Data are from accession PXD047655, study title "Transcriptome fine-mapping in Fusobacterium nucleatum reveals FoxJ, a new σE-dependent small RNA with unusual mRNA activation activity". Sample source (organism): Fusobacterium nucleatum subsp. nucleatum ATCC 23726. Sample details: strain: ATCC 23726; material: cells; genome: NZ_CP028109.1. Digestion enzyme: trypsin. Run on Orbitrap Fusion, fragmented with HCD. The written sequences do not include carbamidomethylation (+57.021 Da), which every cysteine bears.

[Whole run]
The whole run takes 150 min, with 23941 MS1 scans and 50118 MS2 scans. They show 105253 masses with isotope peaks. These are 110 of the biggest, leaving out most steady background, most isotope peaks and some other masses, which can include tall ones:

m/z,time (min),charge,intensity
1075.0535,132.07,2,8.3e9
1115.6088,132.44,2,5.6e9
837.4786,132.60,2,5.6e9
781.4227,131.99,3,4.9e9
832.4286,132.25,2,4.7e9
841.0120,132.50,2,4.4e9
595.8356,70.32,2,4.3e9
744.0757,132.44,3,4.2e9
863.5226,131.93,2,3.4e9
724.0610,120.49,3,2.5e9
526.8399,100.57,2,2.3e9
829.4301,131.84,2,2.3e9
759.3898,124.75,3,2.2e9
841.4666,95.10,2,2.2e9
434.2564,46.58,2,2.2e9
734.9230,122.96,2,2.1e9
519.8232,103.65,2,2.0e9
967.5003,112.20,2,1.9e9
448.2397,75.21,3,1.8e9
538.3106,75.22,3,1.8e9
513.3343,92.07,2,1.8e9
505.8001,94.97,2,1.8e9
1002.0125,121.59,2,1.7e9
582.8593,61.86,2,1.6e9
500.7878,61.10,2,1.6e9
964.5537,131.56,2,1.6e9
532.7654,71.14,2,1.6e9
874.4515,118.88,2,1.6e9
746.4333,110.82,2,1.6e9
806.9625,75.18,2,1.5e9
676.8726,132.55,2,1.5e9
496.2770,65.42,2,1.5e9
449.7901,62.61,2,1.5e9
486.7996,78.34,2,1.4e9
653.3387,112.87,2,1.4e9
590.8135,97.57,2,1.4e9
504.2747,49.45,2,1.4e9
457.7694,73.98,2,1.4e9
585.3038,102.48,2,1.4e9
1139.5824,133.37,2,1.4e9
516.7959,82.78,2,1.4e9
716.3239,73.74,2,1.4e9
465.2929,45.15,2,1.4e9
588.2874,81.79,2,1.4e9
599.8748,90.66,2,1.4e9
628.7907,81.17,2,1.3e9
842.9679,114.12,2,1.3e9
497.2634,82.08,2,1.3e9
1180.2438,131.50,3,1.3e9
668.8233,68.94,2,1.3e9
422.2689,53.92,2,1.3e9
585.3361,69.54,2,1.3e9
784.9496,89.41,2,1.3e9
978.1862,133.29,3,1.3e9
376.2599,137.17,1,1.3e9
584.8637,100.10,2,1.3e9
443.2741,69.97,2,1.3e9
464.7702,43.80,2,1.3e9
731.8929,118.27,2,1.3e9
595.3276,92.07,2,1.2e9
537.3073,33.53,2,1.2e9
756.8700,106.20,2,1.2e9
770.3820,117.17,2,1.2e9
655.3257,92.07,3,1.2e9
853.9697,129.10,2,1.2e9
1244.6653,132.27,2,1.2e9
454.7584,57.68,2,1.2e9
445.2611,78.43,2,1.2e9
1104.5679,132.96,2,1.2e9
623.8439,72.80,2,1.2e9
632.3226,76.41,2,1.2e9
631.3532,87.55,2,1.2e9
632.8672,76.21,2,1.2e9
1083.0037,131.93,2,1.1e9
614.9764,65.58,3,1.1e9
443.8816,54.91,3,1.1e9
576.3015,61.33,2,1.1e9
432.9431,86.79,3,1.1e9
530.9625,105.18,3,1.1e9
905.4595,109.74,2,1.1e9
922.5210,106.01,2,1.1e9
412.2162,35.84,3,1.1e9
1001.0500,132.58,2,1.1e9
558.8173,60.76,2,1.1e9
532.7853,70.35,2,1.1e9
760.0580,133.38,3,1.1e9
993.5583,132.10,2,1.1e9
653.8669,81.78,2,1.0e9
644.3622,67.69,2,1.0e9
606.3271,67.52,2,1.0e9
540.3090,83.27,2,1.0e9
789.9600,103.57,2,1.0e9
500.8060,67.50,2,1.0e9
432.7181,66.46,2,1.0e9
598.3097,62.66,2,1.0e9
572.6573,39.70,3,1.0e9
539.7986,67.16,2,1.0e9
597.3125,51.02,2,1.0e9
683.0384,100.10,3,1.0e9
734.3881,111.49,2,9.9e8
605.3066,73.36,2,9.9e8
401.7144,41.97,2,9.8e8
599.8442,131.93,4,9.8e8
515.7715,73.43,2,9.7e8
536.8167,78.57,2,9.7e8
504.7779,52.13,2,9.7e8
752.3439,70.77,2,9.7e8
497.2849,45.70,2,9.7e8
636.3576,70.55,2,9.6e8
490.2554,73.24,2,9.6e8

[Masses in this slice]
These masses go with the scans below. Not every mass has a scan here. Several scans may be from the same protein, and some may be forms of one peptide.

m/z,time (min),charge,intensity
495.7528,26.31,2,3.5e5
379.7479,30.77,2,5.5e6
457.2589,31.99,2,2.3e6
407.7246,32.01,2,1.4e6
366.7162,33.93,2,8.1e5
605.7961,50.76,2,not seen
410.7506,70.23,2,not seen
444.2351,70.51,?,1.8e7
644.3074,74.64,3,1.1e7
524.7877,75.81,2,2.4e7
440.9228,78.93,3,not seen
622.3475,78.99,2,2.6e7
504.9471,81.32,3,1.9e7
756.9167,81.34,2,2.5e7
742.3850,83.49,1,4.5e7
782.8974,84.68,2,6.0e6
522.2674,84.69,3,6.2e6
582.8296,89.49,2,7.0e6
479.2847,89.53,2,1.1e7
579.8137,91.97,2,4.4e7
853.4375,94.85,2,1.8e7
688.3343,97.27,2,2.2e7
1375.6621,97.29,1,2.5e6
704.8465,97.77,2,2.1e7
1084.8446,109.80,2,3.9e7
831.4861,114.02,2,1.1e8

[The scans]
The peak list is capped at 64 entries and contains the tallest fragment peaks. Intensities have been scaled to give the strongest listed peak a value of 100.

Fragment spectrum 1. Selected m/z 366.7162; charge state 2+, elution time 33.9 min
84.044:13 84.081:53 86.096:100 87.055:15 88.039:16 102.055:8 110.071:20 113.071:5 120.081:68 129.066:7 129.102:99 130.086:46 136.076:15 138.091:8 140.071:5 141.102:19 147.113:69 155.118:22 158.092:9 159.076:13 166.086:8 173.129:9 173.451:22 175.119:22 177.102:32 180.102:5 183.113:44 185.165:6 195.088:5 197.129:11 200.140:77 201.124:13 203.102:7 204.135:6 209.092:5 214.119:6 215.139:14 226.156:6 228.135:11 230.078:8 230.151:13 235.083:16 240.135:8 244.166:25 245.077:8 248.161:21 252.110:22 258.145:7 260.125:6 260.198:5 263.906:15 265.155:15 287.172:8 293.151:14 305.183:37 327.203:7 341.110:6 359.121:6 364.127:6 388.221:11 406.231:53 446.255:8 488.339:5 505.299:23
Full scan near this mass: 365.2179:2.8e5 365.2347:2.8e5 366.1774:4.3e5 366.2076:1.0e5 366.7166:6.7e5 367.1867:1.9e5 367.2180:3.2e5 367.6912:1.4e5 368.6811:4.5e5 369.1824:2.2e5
Proposed peptide: NLVTGTK - almost certain, 99%
Protein: FMN-binding domain protein (HMPREF0397_1354, D5RDR9)
Marked peaks: 84.081 (Imm-K-NH3) | 86.096 (Imm-L/I) | 87.055 (a1) | 129.102 (y1-H2O) | 130.086 (y1-NH3) | 147.113 (y1) | 200.140 (a2) | 228.135 (b2) | 230.151 (y2-H2O) | 240.135 (int VTG-H2O) | 248.161 (y2) | 258.145 (int VTG) | 260.125 (int TGT) | 287.172 (y3-H2O) | 305.183 (y3) | 327.203 (b3) | 388.221 (y4-H2O) | 406.231 (y4) | 505.299 (y5)

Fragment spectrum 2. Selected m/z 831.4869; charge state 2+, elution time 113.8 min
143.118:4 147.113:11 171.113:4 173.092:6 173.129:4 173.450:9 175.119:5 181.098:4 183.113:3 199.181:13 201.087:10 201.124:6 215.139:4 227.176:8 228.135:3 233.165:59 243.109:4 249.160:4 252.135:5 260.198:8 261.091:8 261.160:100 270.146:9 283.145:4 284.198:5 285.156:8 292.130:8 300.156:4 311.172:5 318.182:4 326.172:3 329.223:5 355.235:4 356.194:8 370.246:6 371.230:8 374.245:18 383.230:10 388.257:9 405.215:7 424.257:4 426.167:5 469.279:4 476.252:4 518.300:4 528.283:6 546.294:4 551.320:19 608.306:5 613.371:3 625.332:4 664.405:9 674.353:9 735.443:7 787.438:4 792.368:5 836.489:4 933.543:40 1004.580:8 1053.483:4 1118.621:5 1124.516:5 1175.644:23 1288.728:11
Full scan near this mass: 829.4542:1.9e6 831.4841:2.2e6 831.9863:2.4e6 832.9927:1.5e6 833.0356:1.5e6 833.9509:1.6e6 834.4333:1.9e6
Proposed peptide: IFILGNAPTALYQLK - more likely than not, 70%; else IFIIGNAPTALYQLK - less likely, 25%
The I/L forms fit the peaks equally well.
Protein: Precorrin-8X methylmutase (cbiC, D5RA12)
Marked peaks for the leading candidate: 143.118 (int LG-CO) | 147.113 (y1) | 171.113 (int LG) | 173.092 (int TA) | 199.181 (int IL-CO) | 227.176 (int IL) | 233.165 (a2) | 243.109 (int GNA) | 252.135 (int APT-H2O) | 260.198 (y2) | 261.160 (b2) | 270.146 (int APT) | 284.198 (int ILG) | 285.156 (int LGN) | 292.130 (int YQ) | 356.194 (int LGNA) | 370.246 (y3-H2O) | 371.230 (y3-NH3) | 374.245 (b3) | 383.230 (int PTAL) | 388.257 (y3) | 405.215 (int LYQ) | 476.252 (int ALYQ) | 518.300 (int LYQL) | 546.294 (int PTALY) | 551.320 (y4) | 664.405 (y5) | 674.353 (int PTALYQ) | 735.443 (y6) | 836.489 (y7) | 933.543 (y8) | 1004.580 (y9) | 1118.621 (y10) | 1175.644 (y11) | 1288.728 (y12)

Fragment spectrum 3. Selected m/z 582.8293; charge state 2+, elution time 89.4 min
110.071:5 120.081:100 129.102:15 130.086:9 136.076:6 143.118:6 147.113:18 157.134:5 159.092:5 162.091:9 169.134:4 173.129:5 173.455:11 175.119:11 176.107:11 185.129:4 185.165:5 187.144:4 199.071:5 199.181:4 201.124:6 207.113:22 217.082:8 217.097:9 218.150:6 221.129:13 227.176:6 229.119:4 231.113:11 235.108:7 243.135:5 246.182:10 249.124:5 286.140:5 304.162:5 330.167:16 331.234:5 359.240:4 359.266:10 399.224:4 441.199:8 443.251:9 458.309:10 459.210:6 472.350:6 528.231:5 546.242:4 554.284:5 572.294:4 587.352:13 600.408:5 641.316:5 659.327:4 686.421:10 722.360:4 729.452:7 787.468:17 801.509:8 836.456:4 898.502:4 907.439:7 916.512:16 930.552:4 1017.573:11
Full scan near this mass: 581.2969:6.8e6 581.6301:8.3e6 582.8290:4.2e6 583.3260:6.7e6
Proposed peptide: FSESELLIVK - almost certain, 99%
Protein: Precorrin-8X methylmutase (cbiC, D5RA12)
Marked peaks: 120.081 (Imm-F) | 129.102 (y1-H2O) | 130.086 (y1-NH3) | 147.113 (y1) | 207.113 (a2) | 217.097 (b2-H2O) | 235.108 (b2) | 246.182 (y2) | 330.167 (int SEL) | 359.266 (y3) | 443.251 (int SELL) | 459.210 (int ESEL) | 472.350 (y4) | 801.509 (y7) | 930.552 (y8)

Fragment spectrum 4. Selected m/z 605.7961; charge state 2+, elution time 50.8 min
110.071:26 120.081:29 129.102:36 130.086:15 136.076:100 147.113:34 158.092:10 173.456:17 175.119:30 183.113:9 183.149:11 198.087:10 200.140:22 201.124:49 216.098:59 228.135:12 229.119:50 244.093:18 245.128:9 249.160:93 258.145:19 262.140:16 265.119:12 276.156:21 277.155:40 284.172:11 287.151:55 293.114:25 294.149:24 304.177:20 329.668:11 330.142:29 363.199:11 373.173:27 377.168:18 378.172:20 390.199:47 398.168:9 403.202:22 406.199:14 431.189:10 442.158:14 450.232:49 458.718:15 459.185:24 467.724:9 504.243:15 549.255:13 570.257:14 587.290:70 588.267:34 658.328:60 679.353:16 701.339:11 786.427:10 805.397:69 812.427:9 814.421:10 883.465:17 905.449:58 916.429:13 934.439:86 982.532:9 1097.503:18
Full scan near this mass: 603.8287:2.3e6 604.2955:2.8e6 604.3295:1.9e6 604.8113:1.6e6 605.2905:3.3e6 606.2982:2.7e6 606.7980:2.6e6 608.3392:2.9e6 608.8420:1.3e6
Proposed peptide: LYEFAHSTSR - almost certain, 99%
Protein: FMN-binding domain protein (HMPREF0397_1354, D5RDR9)
Marked peaks: 110.071 (Imm-H) | 120.081 (Imm-F) | 136.076 (Imm-Y) | 158.092 (y1-NH3) | 175.119 (y1) | 245.128 (y2-NH3) | 249.160 (a2) | 265.119 (int YE-CO) | 277.155 (b2) | 293.114 (int YE) | 294.149 (y5++) | 329.668 (y6++) | 363.199 (y3) | 403.202 (y7++) | 406.199 (b3) | 450.232 (y4) | 458.718 (y8-H2O++) | 467.724 (y8++) | 549.255 (y9++) | 587.290 (y5) | 658.328 (y6) | 805.397 (y7) | 916.429 (y8-H2O) | 934.439 (y8) | 1097.503 (y9)

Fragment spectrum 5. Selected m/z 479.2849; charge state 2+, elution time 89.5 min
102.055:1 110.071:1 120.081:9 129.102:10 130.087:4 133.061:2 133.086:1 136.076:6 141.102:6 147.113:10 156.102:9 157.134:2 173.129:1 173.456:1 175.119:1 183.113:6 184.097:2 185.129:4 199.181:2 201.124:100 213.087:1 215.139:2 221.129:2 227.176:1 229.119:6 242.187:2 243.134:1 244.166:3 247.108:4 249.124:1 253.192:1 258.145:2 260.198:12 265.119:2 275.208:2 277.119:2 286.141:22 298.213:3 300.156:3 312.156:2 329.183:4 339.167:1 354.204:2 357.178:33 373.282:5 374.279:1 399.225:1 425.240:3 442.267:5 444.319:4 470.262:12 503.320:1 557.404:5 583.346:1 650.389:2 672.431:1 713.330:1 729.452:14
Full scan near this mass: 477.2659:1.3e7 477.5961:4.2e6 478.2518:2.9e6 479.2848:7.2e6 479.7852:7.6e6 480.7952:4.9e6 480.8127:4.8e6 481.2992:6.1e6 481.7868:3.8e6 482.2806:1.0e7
Proposed peptide: DIGDIAILK - almost certain, 99%
Protein: FMN-binding domain protein (HMPREF0397_1354, D5RDR9)
Marked peaks: 129.102 (y1-H2O) | 130.087 (y1-NH3) | 147.113 (y1) | 157.134 (int IA-CO) | 185.129 (int IA) | 199.181 (int IL-CO) | 201.124 (a2) | 227.176 (int IL) | 229.119 (b2) | 242.187 (y2-H2O) | 258.145 (a3) | 260.198 (y2) | 286.141 (b3) | 298.213 (int IAI) | 300.156 (int DIA) | 357.178 (int GDIA) | 373.282 (y3) | 399.225 (int IGDI) | 444.319 (y4) | 557.404 (y5) | 672.431 (y6) | 729.452 (y7)

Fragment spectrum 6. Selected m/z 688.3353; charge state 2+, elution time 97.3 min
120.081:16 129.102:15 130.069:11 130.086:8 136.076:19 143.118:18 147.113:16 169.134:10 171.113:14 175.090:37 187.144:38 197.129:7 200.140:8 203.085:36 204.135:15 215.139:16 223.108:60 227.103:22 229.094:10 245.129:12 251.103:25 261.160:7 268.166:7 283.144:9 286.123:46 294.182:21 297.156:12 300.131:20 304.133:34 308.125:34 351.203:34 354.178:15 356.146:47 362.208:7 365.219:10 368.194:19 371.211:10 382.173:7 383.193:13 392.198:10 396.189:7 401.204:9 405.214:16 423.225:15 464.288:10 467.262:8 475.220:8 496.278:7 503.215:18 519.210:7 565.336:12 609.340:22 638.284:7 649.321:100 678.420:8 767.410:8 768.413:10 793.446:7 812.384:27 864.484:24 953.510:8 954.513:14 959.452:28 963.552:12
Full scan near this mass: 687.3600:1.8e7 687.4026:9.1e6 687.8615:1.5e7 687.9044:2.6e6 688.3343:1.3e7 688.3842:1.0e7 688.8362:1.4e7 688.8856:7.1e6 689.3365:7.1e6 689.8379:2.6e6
Proposed peptide: MATIFYPEEFK - almost certain, 99%
Protein: FMN-binding domain protein (HMPREF0397_1354, D5RDR9)
Marked peaks: 120.081 (Imm-F) | 129.102 (y1-H2O) | 130.086 (y1-NH3) | 136.076 (Imm-Y) | 147.113 (y1) | 175.090 (a2) | 203.085 (b2) | 286.123 (b3-H2O) | 294.182 (y2) | 304.133 (b3) | 356.146 (int PEE) | 362.208 (int TIF) | 405.214 (y3-H2O) | 423.225 (y3) | 503.215 (int PEEF) | 519.210 (int YPEE) | 649.321 (y5) | 812.384 (y6) | 959.452 (y7)
Probable co-eluting peptide: IGGNAVADITIFGK, charge 2, m/z 688.38; its peaks: 171.113 (b2) | 204.135 (y2) | 351.203 (y3) | 464.288 (y4) | 565.336 (y5) | 678.420 (y6) | 793.446 (y7) | 864.484 (y8) | 963.552 (y9)

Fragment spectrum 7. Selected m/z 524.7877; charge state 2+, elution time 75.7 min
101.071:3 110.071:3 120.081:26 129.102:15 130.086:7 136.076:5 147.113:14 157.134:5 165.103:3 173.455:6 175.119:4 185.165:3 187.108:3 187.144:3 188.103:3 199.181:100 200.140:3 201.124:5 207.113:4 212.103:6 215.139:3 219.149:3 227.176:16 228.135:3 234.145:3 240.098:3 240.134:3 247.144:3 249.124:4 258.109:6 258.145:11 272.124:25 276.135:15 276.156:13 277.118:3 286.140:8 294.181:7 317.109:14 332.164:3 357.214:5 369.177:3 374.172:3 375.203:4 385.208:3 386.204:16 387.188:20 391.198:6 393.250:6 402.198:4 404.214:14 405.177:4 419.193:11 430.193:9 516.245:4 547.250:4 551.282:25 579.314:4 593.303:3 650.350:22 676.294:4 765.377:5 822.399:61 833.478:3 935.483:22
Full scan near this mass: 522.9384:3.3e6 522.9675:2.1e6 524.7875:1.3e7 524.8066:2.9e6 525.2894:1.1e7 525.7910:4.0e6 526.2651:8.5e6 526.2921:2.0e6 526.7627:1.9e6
Proposed peptide: ILGDVFQEK - almost certain, 99%
Protein: FMN-binding domain protein (HMPREF0397_1354, D5RDR9)
Marked peaks: 101.071 (Imm-Q) | 120.081 (Imm-F) | 129.102 (y1-H2O) | 130.086 (y1-NH3) | 147.113 (y1) | 199.181 (a2) | 219.149 (int VF-CO) | 227.176 (b2) | 240.098 (int QE-H2O) | 247.144 (int VF) | 258.109 (int QE) | 258.145 (y2-H2O) | 272.124 (int GDV) | 276.135 (int FQ) | 276.156 (y2) | 286.140 (int LGD) | 375.203 (int VFQ) | 385.208 (int LGDV) | 386.204 (y3-H2O) | 387.188 (y3-NH3) | 404.214 (y3) | 405.177 (int FQE) | 419.193 (int GDVF) | 551.282 (y4) | 650.350 (y5) | 765.377 (y6) | 822.399 (y7) | 935.483 (y8)

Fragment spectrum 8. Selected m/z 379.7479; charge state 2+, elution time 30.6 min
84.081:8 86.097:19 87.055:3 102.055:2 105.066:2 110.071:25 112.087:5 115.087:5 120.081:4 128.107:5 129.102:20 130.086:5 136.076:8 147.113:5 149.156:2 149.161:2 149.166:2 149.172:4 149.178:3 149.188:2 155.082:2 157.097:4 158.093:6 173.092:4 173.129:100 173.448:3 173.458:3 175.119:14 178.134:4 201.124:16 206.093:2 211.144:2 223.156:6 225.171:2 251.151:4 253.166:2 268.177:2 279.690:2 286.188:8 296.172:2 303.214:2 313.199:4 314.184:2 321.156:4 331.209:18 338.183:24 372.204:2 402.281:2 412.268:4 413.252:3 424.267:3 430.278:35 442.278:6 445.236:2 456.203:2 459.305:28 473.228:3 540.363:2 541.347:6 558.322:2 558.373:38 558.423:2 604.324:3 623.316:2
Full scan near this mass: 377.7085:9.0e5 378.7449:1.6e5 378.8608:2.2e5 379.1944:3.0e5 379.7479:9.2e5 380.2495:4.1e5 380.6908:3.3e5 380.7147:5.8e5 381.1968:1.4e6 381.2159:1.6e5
Proposed peptide: SIVGVRK - almost certain, 99%
Protein: Precorrin-8X methylmutase (cbiC, D5RA12)
Marked peaks: 84.081 (Imm-K-NH3) | 86.097 (Imm-L/I) | 112.087 (Imm-R-NH3) | 129.102 (y1-H2O) | 130.086 (y1-NH3) | 147.113 (y1) | 157.097 (int VG) | 173.129 (a2) | 201.124 (b2) | 279.690 (y5++) | 286.188 (y2-NH3) | 303.214 (y2) | 313.199 (int GVR) | 402.281 (y3) | 412.268 (int VGVR) | 442.278 (y4-NH3) | 459.305 (y4) | 541.347 (y5-NH3) | 558.373 (y5)

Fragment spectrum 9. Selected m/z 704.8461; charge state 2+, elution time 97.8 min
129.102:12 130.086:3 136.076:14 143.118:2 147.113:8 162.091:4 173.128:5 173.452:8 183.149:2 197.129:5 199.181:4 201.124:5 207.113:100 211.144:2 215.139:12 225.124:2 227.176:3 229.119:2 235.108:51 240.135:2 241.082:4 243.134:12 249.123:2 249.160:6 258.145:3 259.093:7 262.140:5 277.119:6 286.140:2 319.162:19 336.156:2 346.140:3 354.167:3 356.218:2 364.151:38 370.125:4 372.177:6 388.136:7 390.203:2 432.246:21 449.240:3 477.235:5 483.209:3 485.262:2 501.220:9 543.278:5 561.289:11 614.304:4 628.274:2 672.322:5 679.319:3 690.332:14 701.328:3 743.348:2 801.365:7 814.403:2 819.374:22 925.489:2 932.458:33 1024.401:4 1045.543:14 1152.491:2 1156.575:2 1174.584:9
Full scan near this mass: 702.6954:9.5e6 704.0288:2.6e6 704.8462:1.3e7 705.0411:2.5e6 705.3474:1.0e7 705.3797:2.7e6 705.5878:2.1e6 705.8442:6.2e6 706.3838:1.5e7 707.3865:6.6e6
Proposed peptide: SFEIIEEELGDK - almost certain, 99%
Protein: Precorrin-8X methylmutase (cbiC, D5RA12)
Marked peaks: 129.102 (y1-H2O) | 130.086 (y1-NH3) | 147.113 (y1) | 199.181 (int II-CO) | 207.113 (a2) | 215.139 (int EI-CO) | 225.124 (int EI-H2O) | 227.176 (int II) | 235.108 (b2) | 241.082 (int EE-H2O) | 243.134 (int EI) | 249.123 (int FE-CO) | 259.093 (int EE) | 262.140 (y2) | 277.119 (int FE) | 286.140 (int LGD) | 319.162 (y3) | 336.156 (a3) | 346.140 (b3-H2O) | 354.167 (int IEE-H2O) | 356.218 (int EII) | 364.151 (b3) | 370.125 (int EEE-H2O) | 372.177 (int IEE) | 388.136 (int EEE) | 390.203 (int FEI) | 432.246 (y4) | 449.240 (a4) | 477.235 (b4) | 485.262 (int EIIE) | 501.220 (int IEEE) | 543.278 (y5-H2O) | 561.289 (y5) | 672.322 (y6-H2O) | 690.332 (y6) | 801.365 (y7-H2O) | 819.374 (y7) | 932.458 (y8) | 1045.543 (y9) | 1156.575 (y10-H2O) | 1174.584 (y10)

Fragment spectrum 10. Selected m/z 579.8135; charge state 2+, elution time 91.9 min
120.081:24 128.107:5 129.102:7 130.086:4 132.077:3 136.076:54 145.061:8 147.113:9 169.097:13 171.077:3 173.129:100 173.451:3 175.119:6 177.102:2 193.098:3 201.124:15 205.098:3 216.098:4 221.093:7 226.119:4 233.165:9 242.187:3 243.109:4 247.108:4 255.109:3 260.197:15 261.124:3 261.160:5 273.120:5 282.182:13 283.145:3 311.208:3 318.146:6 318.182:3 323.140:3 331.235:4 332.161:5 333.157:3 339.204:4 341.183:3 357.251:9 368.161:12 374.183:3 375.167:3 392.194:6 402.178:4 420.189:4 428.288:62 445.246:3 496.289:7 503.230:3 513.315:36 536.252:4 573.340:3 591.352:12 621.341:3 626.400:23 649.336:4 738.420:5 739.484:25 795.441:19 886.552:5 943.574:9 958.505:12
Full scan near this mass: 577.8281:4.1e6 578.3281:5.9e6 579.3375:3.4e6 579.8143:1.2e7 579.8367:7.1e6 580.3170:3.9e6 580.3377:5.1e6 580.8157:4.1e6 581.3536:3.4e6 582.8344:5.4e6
Proposed peptide: SIYGFYPALK - almost certain, 99%
Protein: FMN-binding domain protein (HMPREF0397_1354, D5RDR9)
Marked peaks: 120.081 (Imm-F) | 129.102 (y1-H2O) | 130.086 (y1-NH3) | 136.076 (Imm-Y) | 147.113 (y1) | 169.097 (int PA) | 173.129 (a2) | 177.102 (int GF-CO) | 193.098 (int YG-CO) | 201.124 (b2) | 205.098 (int GF) | 221.093 (int YG) | 242.187 (y2-H2O) | 260.197 (y2) | 261.124 (int YP) | 282.182 (int PAL) | 331.235 (y3) | 332.161 (int YPA) | 368.161 (int YGF) | 428.288 (y4) | 445.246 (int YPAL) | 591.352 (y5) | 738.420 (y6) | 795.441 (y7) | 958.505 (y8)

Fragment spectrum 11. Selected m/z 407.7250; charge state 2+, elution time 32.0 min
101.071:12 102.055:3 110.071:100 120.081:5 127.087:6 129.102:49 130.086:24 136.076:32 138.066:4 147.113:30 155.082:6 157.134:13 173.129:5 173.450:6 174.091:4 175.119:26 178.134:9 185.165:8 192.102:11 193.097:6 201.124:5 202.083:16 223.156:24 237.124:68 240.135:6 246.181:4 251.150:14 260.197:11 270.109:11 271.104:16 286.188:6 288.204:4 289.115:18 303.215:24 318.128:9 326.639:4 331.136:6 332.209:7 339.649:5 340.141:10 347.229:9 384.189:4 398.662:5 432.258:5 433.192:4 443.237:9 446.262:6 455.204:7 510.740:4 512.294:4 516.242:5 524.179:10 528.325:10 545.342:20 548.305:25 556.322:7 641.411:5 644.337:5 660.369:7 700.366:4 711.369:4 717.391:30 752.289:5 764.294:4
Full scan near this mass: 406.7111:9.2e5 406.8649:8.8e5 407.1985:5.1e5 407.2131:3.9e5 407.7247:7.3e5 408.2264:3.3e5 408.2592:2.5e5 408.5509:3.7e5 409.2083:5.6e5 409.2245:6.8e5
Proposed peptide: PGDIEKR - almost certain, 99%
Protein: Precorrin-8X methylmutase (cbiC, D5RA12)
Marked peaks: 102.055 (Imm-E) | 127.087 (a2) | 155.082 (b2) | 175.119 (y1) | 270.109 (b3) | 286.188 (y2-NH3) | 303.215 (y2) | 432.258 (y3) | 545.342 (y4) | 660.369 (y5) | 700.366 (y6-NH3) | 717.391 (y6)

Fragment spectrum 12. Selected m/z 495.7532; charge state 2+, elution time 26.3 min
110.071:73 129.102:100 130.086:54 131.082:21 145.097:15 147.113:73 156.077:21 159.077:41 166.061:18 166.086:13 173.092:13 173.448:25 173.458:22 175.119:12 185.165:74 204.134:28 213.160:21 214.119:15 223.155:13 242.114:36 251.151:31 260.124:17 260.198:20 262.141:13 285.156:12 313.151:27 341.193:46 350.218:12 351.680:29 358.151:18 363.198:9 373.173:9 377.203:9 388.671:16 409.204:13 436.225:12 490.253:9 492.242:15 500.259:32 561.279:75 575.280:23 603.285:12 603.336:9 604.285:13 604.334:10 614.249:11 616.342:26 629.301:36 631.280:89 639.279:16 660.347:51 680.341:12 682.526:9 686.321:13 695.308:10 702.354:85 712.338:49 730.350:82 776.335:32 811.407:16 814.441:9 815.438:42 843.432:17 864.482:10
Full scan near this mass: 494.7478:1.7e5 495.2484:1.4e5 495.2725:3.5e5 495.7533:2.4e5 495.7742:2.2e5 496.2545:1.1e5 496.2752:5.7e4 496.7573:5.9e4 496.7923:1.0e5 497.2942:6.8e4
Proposed peptide: TGTAVGYHGK - almost certain, 99%
Protein: FMN-binding domain protein (HMPREF0397_1354, D5RDR9)
Marked peaks: 110.071 (Imm-H) | 129.102 (y1-H2O) | 130.086 (y1-NH3) | 131.082 (a2) | 147.113 (y1) | 159.077 (b2) | 204.134 (y2) | 242.114 (b3-H2O) | 260.124 (b3) | 313.151 (b4-H2O) | 341.193 (y3) | 358.151 (int GYH) | 436.225 (y9-H2O++) | 561.279 (y5) | 660.347 (y6)

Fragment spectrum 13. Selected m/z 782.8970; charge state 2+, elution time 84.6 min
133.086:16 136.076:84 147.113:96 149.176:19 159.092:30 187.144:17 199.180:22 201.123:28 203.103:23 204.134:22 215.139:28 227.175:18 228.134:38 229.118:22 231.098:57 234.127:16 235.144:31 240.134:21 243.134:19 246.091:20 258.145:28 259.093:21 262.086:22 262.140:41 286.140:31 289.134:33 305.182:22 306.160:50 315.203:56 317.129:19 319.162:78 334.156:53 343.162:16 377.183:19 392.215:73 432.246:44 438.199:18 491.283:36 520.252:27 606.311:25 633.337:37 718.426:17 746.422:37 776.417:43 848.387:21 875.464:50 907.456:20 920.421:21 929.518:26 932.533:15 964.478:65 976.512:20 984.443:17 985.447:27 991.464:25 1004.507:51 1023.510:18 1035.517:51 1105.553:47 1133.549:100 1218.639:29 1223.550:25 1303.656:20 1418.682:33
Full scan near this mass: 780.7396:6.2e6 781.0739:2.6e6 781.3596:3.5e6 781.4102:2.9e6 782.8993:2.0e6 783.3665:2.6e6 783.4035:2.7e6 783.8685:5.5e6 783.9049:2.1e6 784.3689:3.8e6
Against scan 9, the neutral mass is about 156.10 Da heavier. The peaks in common include scan 9's y1, y2, y3 and y4. Shifted by that mass: that scan's b3 to 520.252 (b4 here), b4 to 633.337 (b5 here).
Proposed peptide: RSFEIIEEELGDK - almost certain, 99%
Protein: Precorrin-8X methylmutase (cbiC, D5RA12)
Marked peaks: 147.113 (y1) | 262.140 (y2) | 319.162 (y3) | 432.246 (y4) | 520.252 (b4) | 633.337 (b5) | 718.426 (a6) | 746.422 (b6) | 875.464 (b7) | 976.512 (a8) | 1004.507 (b8) | 1105.553 (a9) | 1133.549 (b9) | 1303.656 (b11) | 1418.682 (b12)
Probable co-eluting peptide: GDLNMAGMGLDVSTGK, charge 2, m/z 783.37; its peaks: 204.134 (y2) | 286.140 (b3) | 305.182 (y3) | 392.215 (y4) | 491.283 (y5) | 606.311 (y6) | 776.417 (y8) | 907.456 (y9) | 964.478 (y10) | 1035.517 (y11)

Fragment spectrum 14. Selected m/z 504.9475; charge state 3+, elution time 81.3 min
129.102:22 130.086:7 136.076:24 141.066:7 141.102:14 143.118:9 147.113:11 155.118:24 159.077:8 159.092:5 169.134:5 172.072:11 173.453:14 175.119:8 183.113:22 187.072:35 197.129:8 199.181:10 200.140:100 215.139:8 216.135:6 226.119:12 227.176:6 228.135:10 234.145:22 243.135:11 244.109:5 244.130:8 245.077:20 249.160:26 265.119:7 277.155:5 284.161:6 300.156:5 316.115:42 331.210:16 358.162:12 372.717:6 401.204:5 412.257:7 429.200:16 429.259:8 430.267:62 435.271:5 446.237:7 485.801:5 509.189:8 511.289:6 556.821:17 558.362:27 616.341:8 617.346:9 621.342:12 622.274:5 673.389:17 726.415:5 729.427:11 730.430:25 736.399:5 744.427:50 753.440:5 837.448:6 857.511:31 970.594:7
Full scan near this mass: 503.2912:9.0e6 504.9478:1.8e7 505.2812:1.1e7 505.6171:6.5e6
Proposed peptide: NIADELLADKPVSK - almost certain, 99%
Protein: FMN-binding domain protein (HMPREF0397_1354, D5RDR9)
Marked peaks: 129.102 (y1-H2O) | 130.086 (y1-NH3) | 147.113 (y1) | 159.077 (int AD-CO) | 169.134 (int PV-CO) | 187.072 (int AD) | 197.129 (int PV) | 199.181 (int LL-CO) | 200.140 (a2) | 215.139 (int EL-CO) | 216.135 (y2-H2O) | 227.176 (int LL) | 228.135 (b2) | 234.145 (y2) | 243.135 (int EL) | 244.130 (int DK) | 245.077 (int DE) | 284.161 (int PVS) | 300.156 (int IAD) | 316.115 (int ADE) | 358.162 (int DEL) | 372.717 (y7++) | 412.257 (y4-H2O) | 429.200 (int IADE) | 429.259 (y8++) | 430.267 (y4) | 485.801 (y9++) | 558.362 (y5) | 673.389 (y6) | 726.415 (y7-H2O) | 744.427 (y7) | 857.511 (y8) | 970.594 (y9)

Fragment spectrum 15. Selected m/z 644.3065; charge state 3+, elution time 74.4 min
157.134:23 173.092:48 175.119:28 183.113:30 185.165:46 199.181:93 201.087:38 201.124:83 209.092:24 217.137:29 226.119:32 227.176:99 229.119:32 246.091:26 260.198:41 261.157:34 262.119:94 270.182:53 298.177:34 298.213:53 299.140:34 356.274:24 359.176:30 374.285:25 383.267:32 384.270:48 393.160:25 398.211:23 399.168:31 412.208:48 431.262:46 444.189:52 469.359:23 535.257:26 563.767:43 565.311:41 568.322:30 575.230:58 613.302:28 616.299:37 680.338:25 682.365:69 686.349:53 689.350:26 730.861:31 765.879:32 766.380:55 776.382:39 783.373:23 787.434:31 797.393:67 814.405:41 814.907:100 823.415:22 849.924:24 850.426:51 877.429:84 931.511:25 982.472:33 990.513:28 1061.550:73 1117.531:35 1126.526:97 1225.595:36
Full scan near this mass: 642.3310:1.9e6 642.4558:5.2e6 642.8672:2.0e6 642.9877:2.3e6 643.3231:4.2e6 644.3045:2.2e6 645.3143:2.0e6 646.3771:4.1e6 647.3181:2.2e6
Proposed peptide: EAFNMLVGSGQDGGHGLNK - almost certain, 99%
Protein: FMN-binding domain protein (HMPREF0397_1354, D5RDR9)
Marked peaks: 173.092 (a2) | 201.087 (b2) | 261.157 (y2) | 270.182 (int LVG) | 359.176 (int NML) | 393.160 (int FNM) | 431.262 (y4) | 444.189 (b4-H2O) | 535.257 (y11++) | 563.767 (y12++) | 568.322 (y5) | 575.230 (b5-H2O) | 613.302 (y13++) | 682.365 (y7) | 783.373 (y16-H2O++) | 797.393 (y8) | 982.472 (y10) | 1126.526 (y12) | 1225.595 (y13)

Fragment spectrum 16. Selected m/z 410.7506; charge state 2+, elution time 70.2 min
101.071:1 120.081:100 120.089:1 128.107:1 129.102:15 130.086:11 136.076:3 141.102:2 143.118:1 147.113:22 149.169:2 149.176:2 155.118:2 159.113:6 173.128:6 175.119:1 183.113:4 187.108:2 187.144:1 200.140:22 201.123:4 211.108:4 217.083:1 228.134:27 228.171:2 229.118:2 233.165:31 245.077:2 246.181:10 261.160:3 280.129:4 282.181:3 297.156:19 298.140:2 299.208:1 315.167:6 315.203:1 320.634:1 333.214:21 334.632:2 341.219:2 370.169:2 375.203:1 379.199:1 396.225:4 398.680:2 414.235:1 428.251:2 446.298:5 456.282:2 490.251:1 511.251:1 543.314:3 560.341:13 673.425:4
Proposed peptide: FINISVK - almost certain, 99%
Protein: FMN-binding domain protein (HMPREF0397_1354, D5RDR9)
Marked peaks: 120.081 (Imm-F) | 129.102 (y1-H2O) | 130.086 (y1-NH3) | 147.113 (y1) | 159.113 (int SV-CO) | 173.128 (int IS-CO) | 183.113 (int IS-H2O) | 187.108 (int SV) | 200.140 (int IN-CO) | 201.123 (int IS) | 228.134 (int IN) | 228.171 (y2-H2O) | 233.165 (a2) | 246.181 (y2) | 261.160 (b2) | 297.156 (int NIS-H2O) | 315.167 (int NIS) | 315.203 (y3-H2O) | 333.214 (y3) | 341.219 (int INI) | 375.203 (b3) | 414.235 (int NISV) | 428.251 (int INIS) | 446.298 (y4) | 543.314 (y5-NH3) | 560.341 (y5) | 673.425 (y6)

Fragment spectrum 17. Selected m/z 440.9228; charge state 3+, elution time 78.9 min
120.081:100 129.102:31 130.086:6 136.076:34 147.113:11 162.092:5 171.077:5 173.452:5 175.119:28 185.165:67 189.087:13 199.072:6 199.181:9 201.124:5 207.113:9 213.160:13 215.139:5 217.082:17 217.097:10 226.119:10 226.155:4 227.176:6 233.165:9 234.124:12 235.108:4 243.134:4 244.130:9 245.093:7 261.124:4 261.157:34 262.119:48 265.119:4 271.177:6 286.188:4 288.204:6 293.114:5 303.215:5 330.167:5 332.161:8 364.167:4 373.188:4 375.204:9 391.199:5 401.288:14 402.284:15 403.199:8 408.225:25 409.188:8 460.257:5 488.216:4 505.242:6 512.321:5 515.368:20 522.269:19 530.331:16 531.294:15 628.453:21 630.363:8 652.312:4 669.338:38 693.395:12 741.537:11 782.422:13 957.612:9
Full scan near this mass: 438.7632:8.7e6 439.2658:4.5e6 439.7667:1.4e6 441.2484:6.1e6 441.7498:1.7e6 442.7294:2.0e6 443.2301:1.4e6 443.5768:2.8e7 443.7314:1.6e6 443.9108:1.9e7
Relative to scan 3, this peptide measures about 156.10 Da heavier. Shared peaks include that scan's b2. Moved by the same mass: that scan's y1 to 303.215 (y2 here), y2 to 402.284 (y3 here), y3 to 515.368 (y4 here), y4 to 628.453 (y5 here), y7 to 957.612 (y8 here).
Proposed peptide: FSESELLIVKR - almost certain, 99%
Protein: Precorrin-8X methylmutase (cbiC, D5RA12)
Marked peaks: 120.081 (Imm-F) | 175.119 (y1) | 207.113 (a2) | 217.097 (b2-H2O) | 235.108 (b2) | 286.188 (y2-NH3) | 303.215 (y2) | 330.167 (int SEL) | 402.284 (y3) | 515.368 (y4) | 628.453 (y5) | 741.537 (y6) | 957.612 (y8)

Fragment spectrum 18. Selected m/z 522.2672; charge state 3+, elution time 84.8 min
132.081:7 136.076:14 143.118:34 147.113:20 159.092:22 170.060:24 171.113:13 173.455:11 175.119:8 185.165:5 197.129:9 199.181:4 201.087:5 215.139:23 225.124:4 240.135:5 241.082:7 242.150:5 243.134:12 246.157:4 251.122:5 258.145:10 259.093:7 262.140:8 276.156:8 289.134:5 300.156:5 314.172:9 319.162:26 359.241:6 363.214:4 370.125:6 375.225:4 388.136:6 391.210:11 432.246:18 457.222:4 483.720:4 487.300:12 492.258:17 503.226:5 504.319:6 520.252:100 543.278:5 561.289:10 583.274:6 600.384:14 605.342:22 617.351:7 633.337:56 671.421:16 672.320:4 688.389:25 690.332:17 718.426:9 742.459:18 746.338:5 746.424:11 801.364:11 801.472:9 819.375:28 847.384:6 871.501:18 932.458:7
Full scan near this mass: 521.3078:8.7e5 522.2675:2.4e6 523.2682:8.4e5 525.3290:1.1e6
Same neutral mass as scan 13, at another charge and at about the same time. The peaks in common include that scan's b4, b5, b6, y1, y2, y3 and y4.
Proposed peptide: RSFEIIEEELGDK - almost certain, 99%
Protein: Precorrin-8X methylmutase (cbiC, D5RA12)
Marked peaks: 143.118 (int LG-CO) | 147.113 (y1) | 171.113 (int LG) | 215.139 (int EI-CO) | 225.124 (int EI-H2O) | 241.082 (int EE-H2O) | 243.134 (int EI) | 259.093 (int EE) | 262.140 (y2) | 300.156 (int ELG) | 319.162 (y3) | 363.214 (a3) | 370.125 (int EEE-H2O) | 388.136 (int EEE) | 391.210 (b3) | 432.246 (y4) | 492.258 (a4) | 503.226 (b4-NH3) | 520.252 (b4) | 543.278 (y5-H2O) | 561.289 (y5) | 605.342 (a5) | 633.337 (b5) | 672.320 (y6-H2O) | 690.332 (y6) | 718.426 (a6) | 746.424 (b6) | 801.364 (y7-H2O) | 819.375 (y7) | 932.458 (y8)

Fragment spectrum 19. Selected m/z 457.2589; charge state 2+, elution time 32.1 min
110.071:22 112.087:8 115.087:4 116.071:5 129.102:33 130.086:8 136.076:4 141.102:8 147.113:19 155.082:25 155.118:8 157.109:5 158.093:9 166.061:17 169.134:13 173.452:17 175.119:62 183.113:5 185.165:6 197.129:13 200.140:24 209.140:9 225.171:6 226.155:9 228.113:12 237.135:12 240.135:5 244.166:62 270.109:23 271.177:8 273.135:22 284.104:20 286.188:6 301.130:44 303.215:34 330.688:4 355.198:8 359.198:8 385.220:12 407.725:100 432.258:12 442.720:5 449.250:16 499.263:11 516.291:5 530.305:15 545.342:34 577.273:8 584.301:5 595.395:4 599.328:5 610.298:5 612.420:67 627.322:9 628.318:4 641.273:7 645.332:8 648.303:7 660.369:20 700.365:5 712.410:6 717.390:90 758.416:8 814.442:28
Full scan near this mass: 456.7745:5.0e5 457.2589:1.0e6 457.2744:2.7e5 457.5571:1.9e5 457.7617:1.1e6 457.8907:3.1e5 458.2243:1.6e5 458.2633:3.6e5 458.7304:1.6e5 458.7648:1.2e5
Compared with scan 11, this peptide measures about 99.07 Da heavier. The two peak together, so the shorter may have broken off the longer in the ion source. Shared peaks include scan 11's y1, y2, y3, y4, y5 and y6.
Proposed peptide: VPGDIEKR - almost certain, 99%
Protein: Precorrin-8X methylmutase (cbiC, D5RA12)
Marked peaks: 112.087 (Imm-R-NH3) | 155.082 (int PG) | 157.109 (y1-H2O) | 158.093 (y1-NH3) | 169.134 (a2) | 175.119 (y1) | 197.129 (b2) | 226.155 (a3) | 270.109 (int PGD) | 286.188 (y2-NH3) | 303.215 (y2) | 330.688 (y5++) | 359.198 (y6++) | 407.725 (y7++) | 432.258 (y3) | 545.342 (y4) | 660.369 (y5) | 700.365 (y6-NH3) | 717.390 (y6) | 814.442 (y7)
Probable co-eluting peptide: RIDNQLR, charge 2, m/z 457.76; its peaks: 385.220 (b3) | 499.263 (b4) | 530.305 (y4) | 627.322 (b5) | 645.332 (y5) | 758.416 (y6)

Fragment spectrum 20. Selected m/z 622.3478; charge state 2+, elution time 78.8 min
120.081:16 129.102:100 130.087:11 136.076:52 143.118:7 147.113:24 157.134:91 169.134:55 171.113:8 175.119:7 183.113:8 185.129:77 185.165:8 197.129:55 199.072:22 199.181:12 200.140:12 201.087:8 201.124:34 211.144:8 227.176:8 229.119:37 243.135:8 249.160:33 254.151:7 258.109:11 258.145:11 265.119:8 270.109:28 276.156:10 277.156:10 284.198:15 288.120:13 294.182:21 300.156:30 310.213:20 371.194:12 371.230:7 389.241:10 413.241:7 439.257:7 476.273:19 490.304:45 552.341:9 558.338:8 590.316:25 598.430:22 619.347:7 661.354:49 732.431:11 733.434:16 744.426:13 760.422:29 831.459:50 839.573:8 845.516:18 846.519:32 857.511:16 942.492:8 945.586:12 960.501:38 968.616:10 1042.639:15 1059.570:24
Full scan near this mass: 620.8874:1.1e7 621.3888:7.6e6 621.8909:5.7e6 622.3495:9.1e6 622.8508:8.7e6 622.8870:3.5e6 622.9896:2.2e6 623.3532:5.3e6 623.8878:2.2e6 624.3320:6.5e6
Proposed peptide: AIVEAVANSLEK - almost certain, 99%
Protein: FMN-binding domain protein (HMPREF0397_1354, D5RDR9)
Marked peaks: 129.102 (y1-H2O) | 130.087 (y1-NH3) | 147.113 (y1) | 157.134 (a2) | 185.129 (b2) | 258.145 (y2-H2O) | 276.156 (y2) | 284.198 (b3) | 300.156 (int VEA) | 371.194 (int EAVA) | 371.230 (y3-H2O) | 389.241 (y3) | 413.241 (b4) | 476.273 (y4) | 590.316 (y5) | 661.354 (y6) | 760.422 (y7) | 831.459 (y8) | 942.492 (y9-H2O) | 960.501 (y9) | 1059.570 (y10)

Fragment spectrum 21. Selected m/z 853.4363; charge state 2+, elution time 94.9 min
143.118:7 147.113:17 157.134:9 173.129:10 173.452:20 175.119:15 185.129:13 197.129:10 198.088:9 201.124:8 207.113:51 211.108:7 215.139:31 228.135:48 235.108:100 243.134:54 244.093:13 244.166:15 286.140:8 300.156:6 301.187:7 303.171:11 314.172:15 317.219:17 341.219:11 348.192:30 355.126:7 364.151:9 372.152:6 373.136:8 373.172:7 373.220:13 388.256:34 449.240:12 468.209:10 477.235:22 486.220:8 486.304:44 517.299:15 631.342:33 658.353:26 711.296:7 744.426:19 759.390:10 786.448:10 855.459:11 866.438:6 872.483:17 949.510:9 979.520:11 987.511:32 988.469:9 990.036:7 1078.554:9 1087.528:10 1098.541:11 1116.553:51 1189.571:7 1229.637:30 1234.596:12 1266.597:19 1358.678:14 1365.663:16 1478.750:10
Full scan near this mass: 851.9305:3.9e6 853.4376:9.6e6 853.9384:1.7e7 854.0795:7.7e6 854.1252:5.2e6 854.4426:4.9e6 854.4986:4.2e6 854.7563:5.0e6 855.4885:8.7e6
Proposed peptide: YALEIEDQLNEAGIK - almost certain, 99%
Protein: FMN-binding domain protein (HMPREF0397_1354, D5RDR9)
Marked peaks: 147.113 (y1) | 157.134 (int AL-CO) | 185.129 (int AL) | 207.113 (a2) | 215.139 (int LE-CO) | 228.135 (int LN) | 235.108 (b2) | 243.134 (int LE) | 244.093 (int DQ) | 314.172 (int ALE) | 317.219 (y3) | 348.192 (b3) | 355.126 (int EDQ-H2O) | 372.152 (int NEAG) | 373.136 (int EDQ) | 388.256 (y4) | 449.240 (a4) | 477.235 (b4) | 486.220 (int IEDQ) | 517.299 (y5) | 631.342 (y6) | 744.426 (y7) | 855.459 (y8-NH3) | 872.483 (y8) | 987.511 (y9) | 1098.541 (y10-H2O) | 1116.553 (y10) | 1189.571 (b10) | 1229.637 (y11) | 1358.678 (y12)

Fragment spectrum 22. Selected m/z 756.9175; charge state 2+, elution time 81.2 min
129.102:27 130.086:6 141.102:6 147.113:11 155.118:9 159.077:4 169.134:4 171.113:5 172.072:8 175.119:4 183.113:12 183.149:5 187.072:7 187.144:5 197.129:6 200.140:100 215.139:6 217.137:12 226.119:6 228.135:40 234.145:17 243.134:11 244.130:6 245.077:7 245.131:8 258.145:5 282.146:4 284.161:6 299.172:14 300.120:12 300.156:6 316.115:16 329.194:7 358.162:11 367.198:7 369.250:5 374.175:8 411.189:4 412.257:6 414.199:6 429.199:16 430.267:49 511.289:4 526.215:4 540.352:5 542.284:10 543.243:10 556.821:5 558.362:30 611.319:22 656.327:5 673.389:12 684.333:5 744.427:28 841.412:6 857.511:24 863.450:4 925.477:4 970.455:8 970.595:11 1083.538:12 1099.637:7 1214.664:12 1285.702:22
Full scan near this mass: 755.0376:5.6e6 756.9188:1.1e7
Same neutral mass as scan 14, in a different charge state and at about the same time. The peaks in common include scan 14's y1, y2, y4, y5, y6, y7, y8 and y9.
Proposed peptide: NIADELLADKPVSK - almost certain, 99%
Protein: FMN-binding domain protein (HMPREF0397_1354, D5RDR9)
Marked peaks: 129.102 (y1-H2O) | 130.086 (y1-NH3) | 147.113 (y1) | 159.077 (int AD-CO) | 169.134 (int PV-CO) | 187.072 (int AD) | 197.129 (int PV) | 200.140 (a2) | 215.139 (int EL-CO) | 228.135 (b2) | 234.145 (y2) | 243.134 (int EL) | 244.130 (int DK) | 245.077 (int DE) | 282.146 (b3-NH3) | 284.161 (int PVS) | 299.172 (b3) | 300.156 (int IAD) | 316.115 (int ADE) | 358.162 (int DEL) | 412.257 (y4-H2O) | 414.199 (b4) | 429.199 (int IADE) | 430.267 (y4) | 526.215 (b5-NH3) | 540.352 (y5-H2O) | 542.284 (b10++) | 543.243 (b5) | 558.362 (y5) | 656.327 (b6) | 673.389 (y6) | 744.427 (y7) | 857.511 (y8) | 970.595 (y9) | 1099.637 (y10) | 1214.664 (y11) | 1285.702 (y12)
Probable co-eluting peptide: ESTIIETEPFGYK, charge 2, m/z 757.38; its peaks: 367.198 (y3) | 611.319 (y5) | 841.412 (y7) | 970.455 (y8) | 1083.538 (y9)

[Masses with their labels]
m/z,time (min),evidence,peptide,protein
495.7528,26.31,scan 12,TGTAVGYHGK,FMN-binding domain protein (D5RDR9)
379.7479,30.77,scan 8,SIVGVRK,cbiC
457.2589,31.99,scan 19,VPGDIEKR,cbiC
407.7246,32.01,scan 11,PGDIEKR,cbiC
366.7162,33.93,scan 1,NLVTGTK,FMN-binding domain protein (D5RDR9)
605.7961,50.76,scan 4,LYEFAHSTSR,FMN-binding domain protein (D5RDR9)
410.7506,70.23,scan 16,FINISVK,FMN-binding domain protein (D5RDR9)
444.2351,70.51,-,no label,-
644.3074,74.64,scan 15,EAFNMLVGSGQDGGHGLNK,FMN-binding domain protein (D5RDR9)
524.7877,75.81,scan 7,ILGDVFQEK,FMN-binding domain protein (D5RDR9)
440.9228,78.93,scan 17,FSESELLIVKR,cbiC
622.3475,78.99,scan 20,AIVEAVANSLEK,FMN-binding domain protein (D5RDR9)
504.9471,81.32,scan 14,NIADELLADKPVSK,FMN-binding domain protein (D5RDR9)
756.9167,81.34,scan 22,NIADELLADKPVSK,FMN-binding domain protein (D5RDR9)
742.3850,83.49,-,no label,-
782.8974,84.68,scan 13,RSFEIIEEELGDK,cbiC
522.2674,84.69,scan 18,RSFEIIEEELGDK,cbiC
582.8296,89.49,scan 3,FSESELLIVK,cbiC
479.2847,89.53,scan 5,DIGDIAILK,FMN-binding domain protein (D5RDR9)
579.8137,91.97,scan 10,SIYGFYPALK,FMN-binding domain protein (D5RDR9)
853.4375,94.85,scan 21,YALEIEDQLNEAGIK,FMN-binding domain protein (D5RDR9)
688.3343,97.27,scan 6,MATIFYPEEFK,FMN-binding domain protein (D5RDR9)
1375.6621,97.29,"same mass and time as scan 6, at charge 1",MATIFYPEEFK,FMN-binding domain protein (D5RDR9)
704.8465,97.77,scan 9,SFEIIEEELGDK,cbiC
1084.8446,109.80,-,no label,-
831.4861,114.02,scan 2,IFILGNAPTALYQLK (I or L uncertain),cbiC

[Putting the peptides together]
- Scans 1, 4, 5, 6, 7, 10, 12, 14, 15, 16, 20, 21 and 22: 12 peptides of FMN-binding domain protein (HMPREF0397_1354, D5RDR9). These scans cover residues 29-45, 57-63, 70-78, 103-114, 190-208, 258-272, 293-301, 364-377 and 436-466 of its 506 residues.
- Scans 2, 3, 8, 9, 11, 13, 17, 18 and 19: 8 peptides of Precorrin-8X methylmutase (cbiC, D5RA12). These scans cover residues 6-25, 29-39, 117-123 and 132-146 of its 216 residues.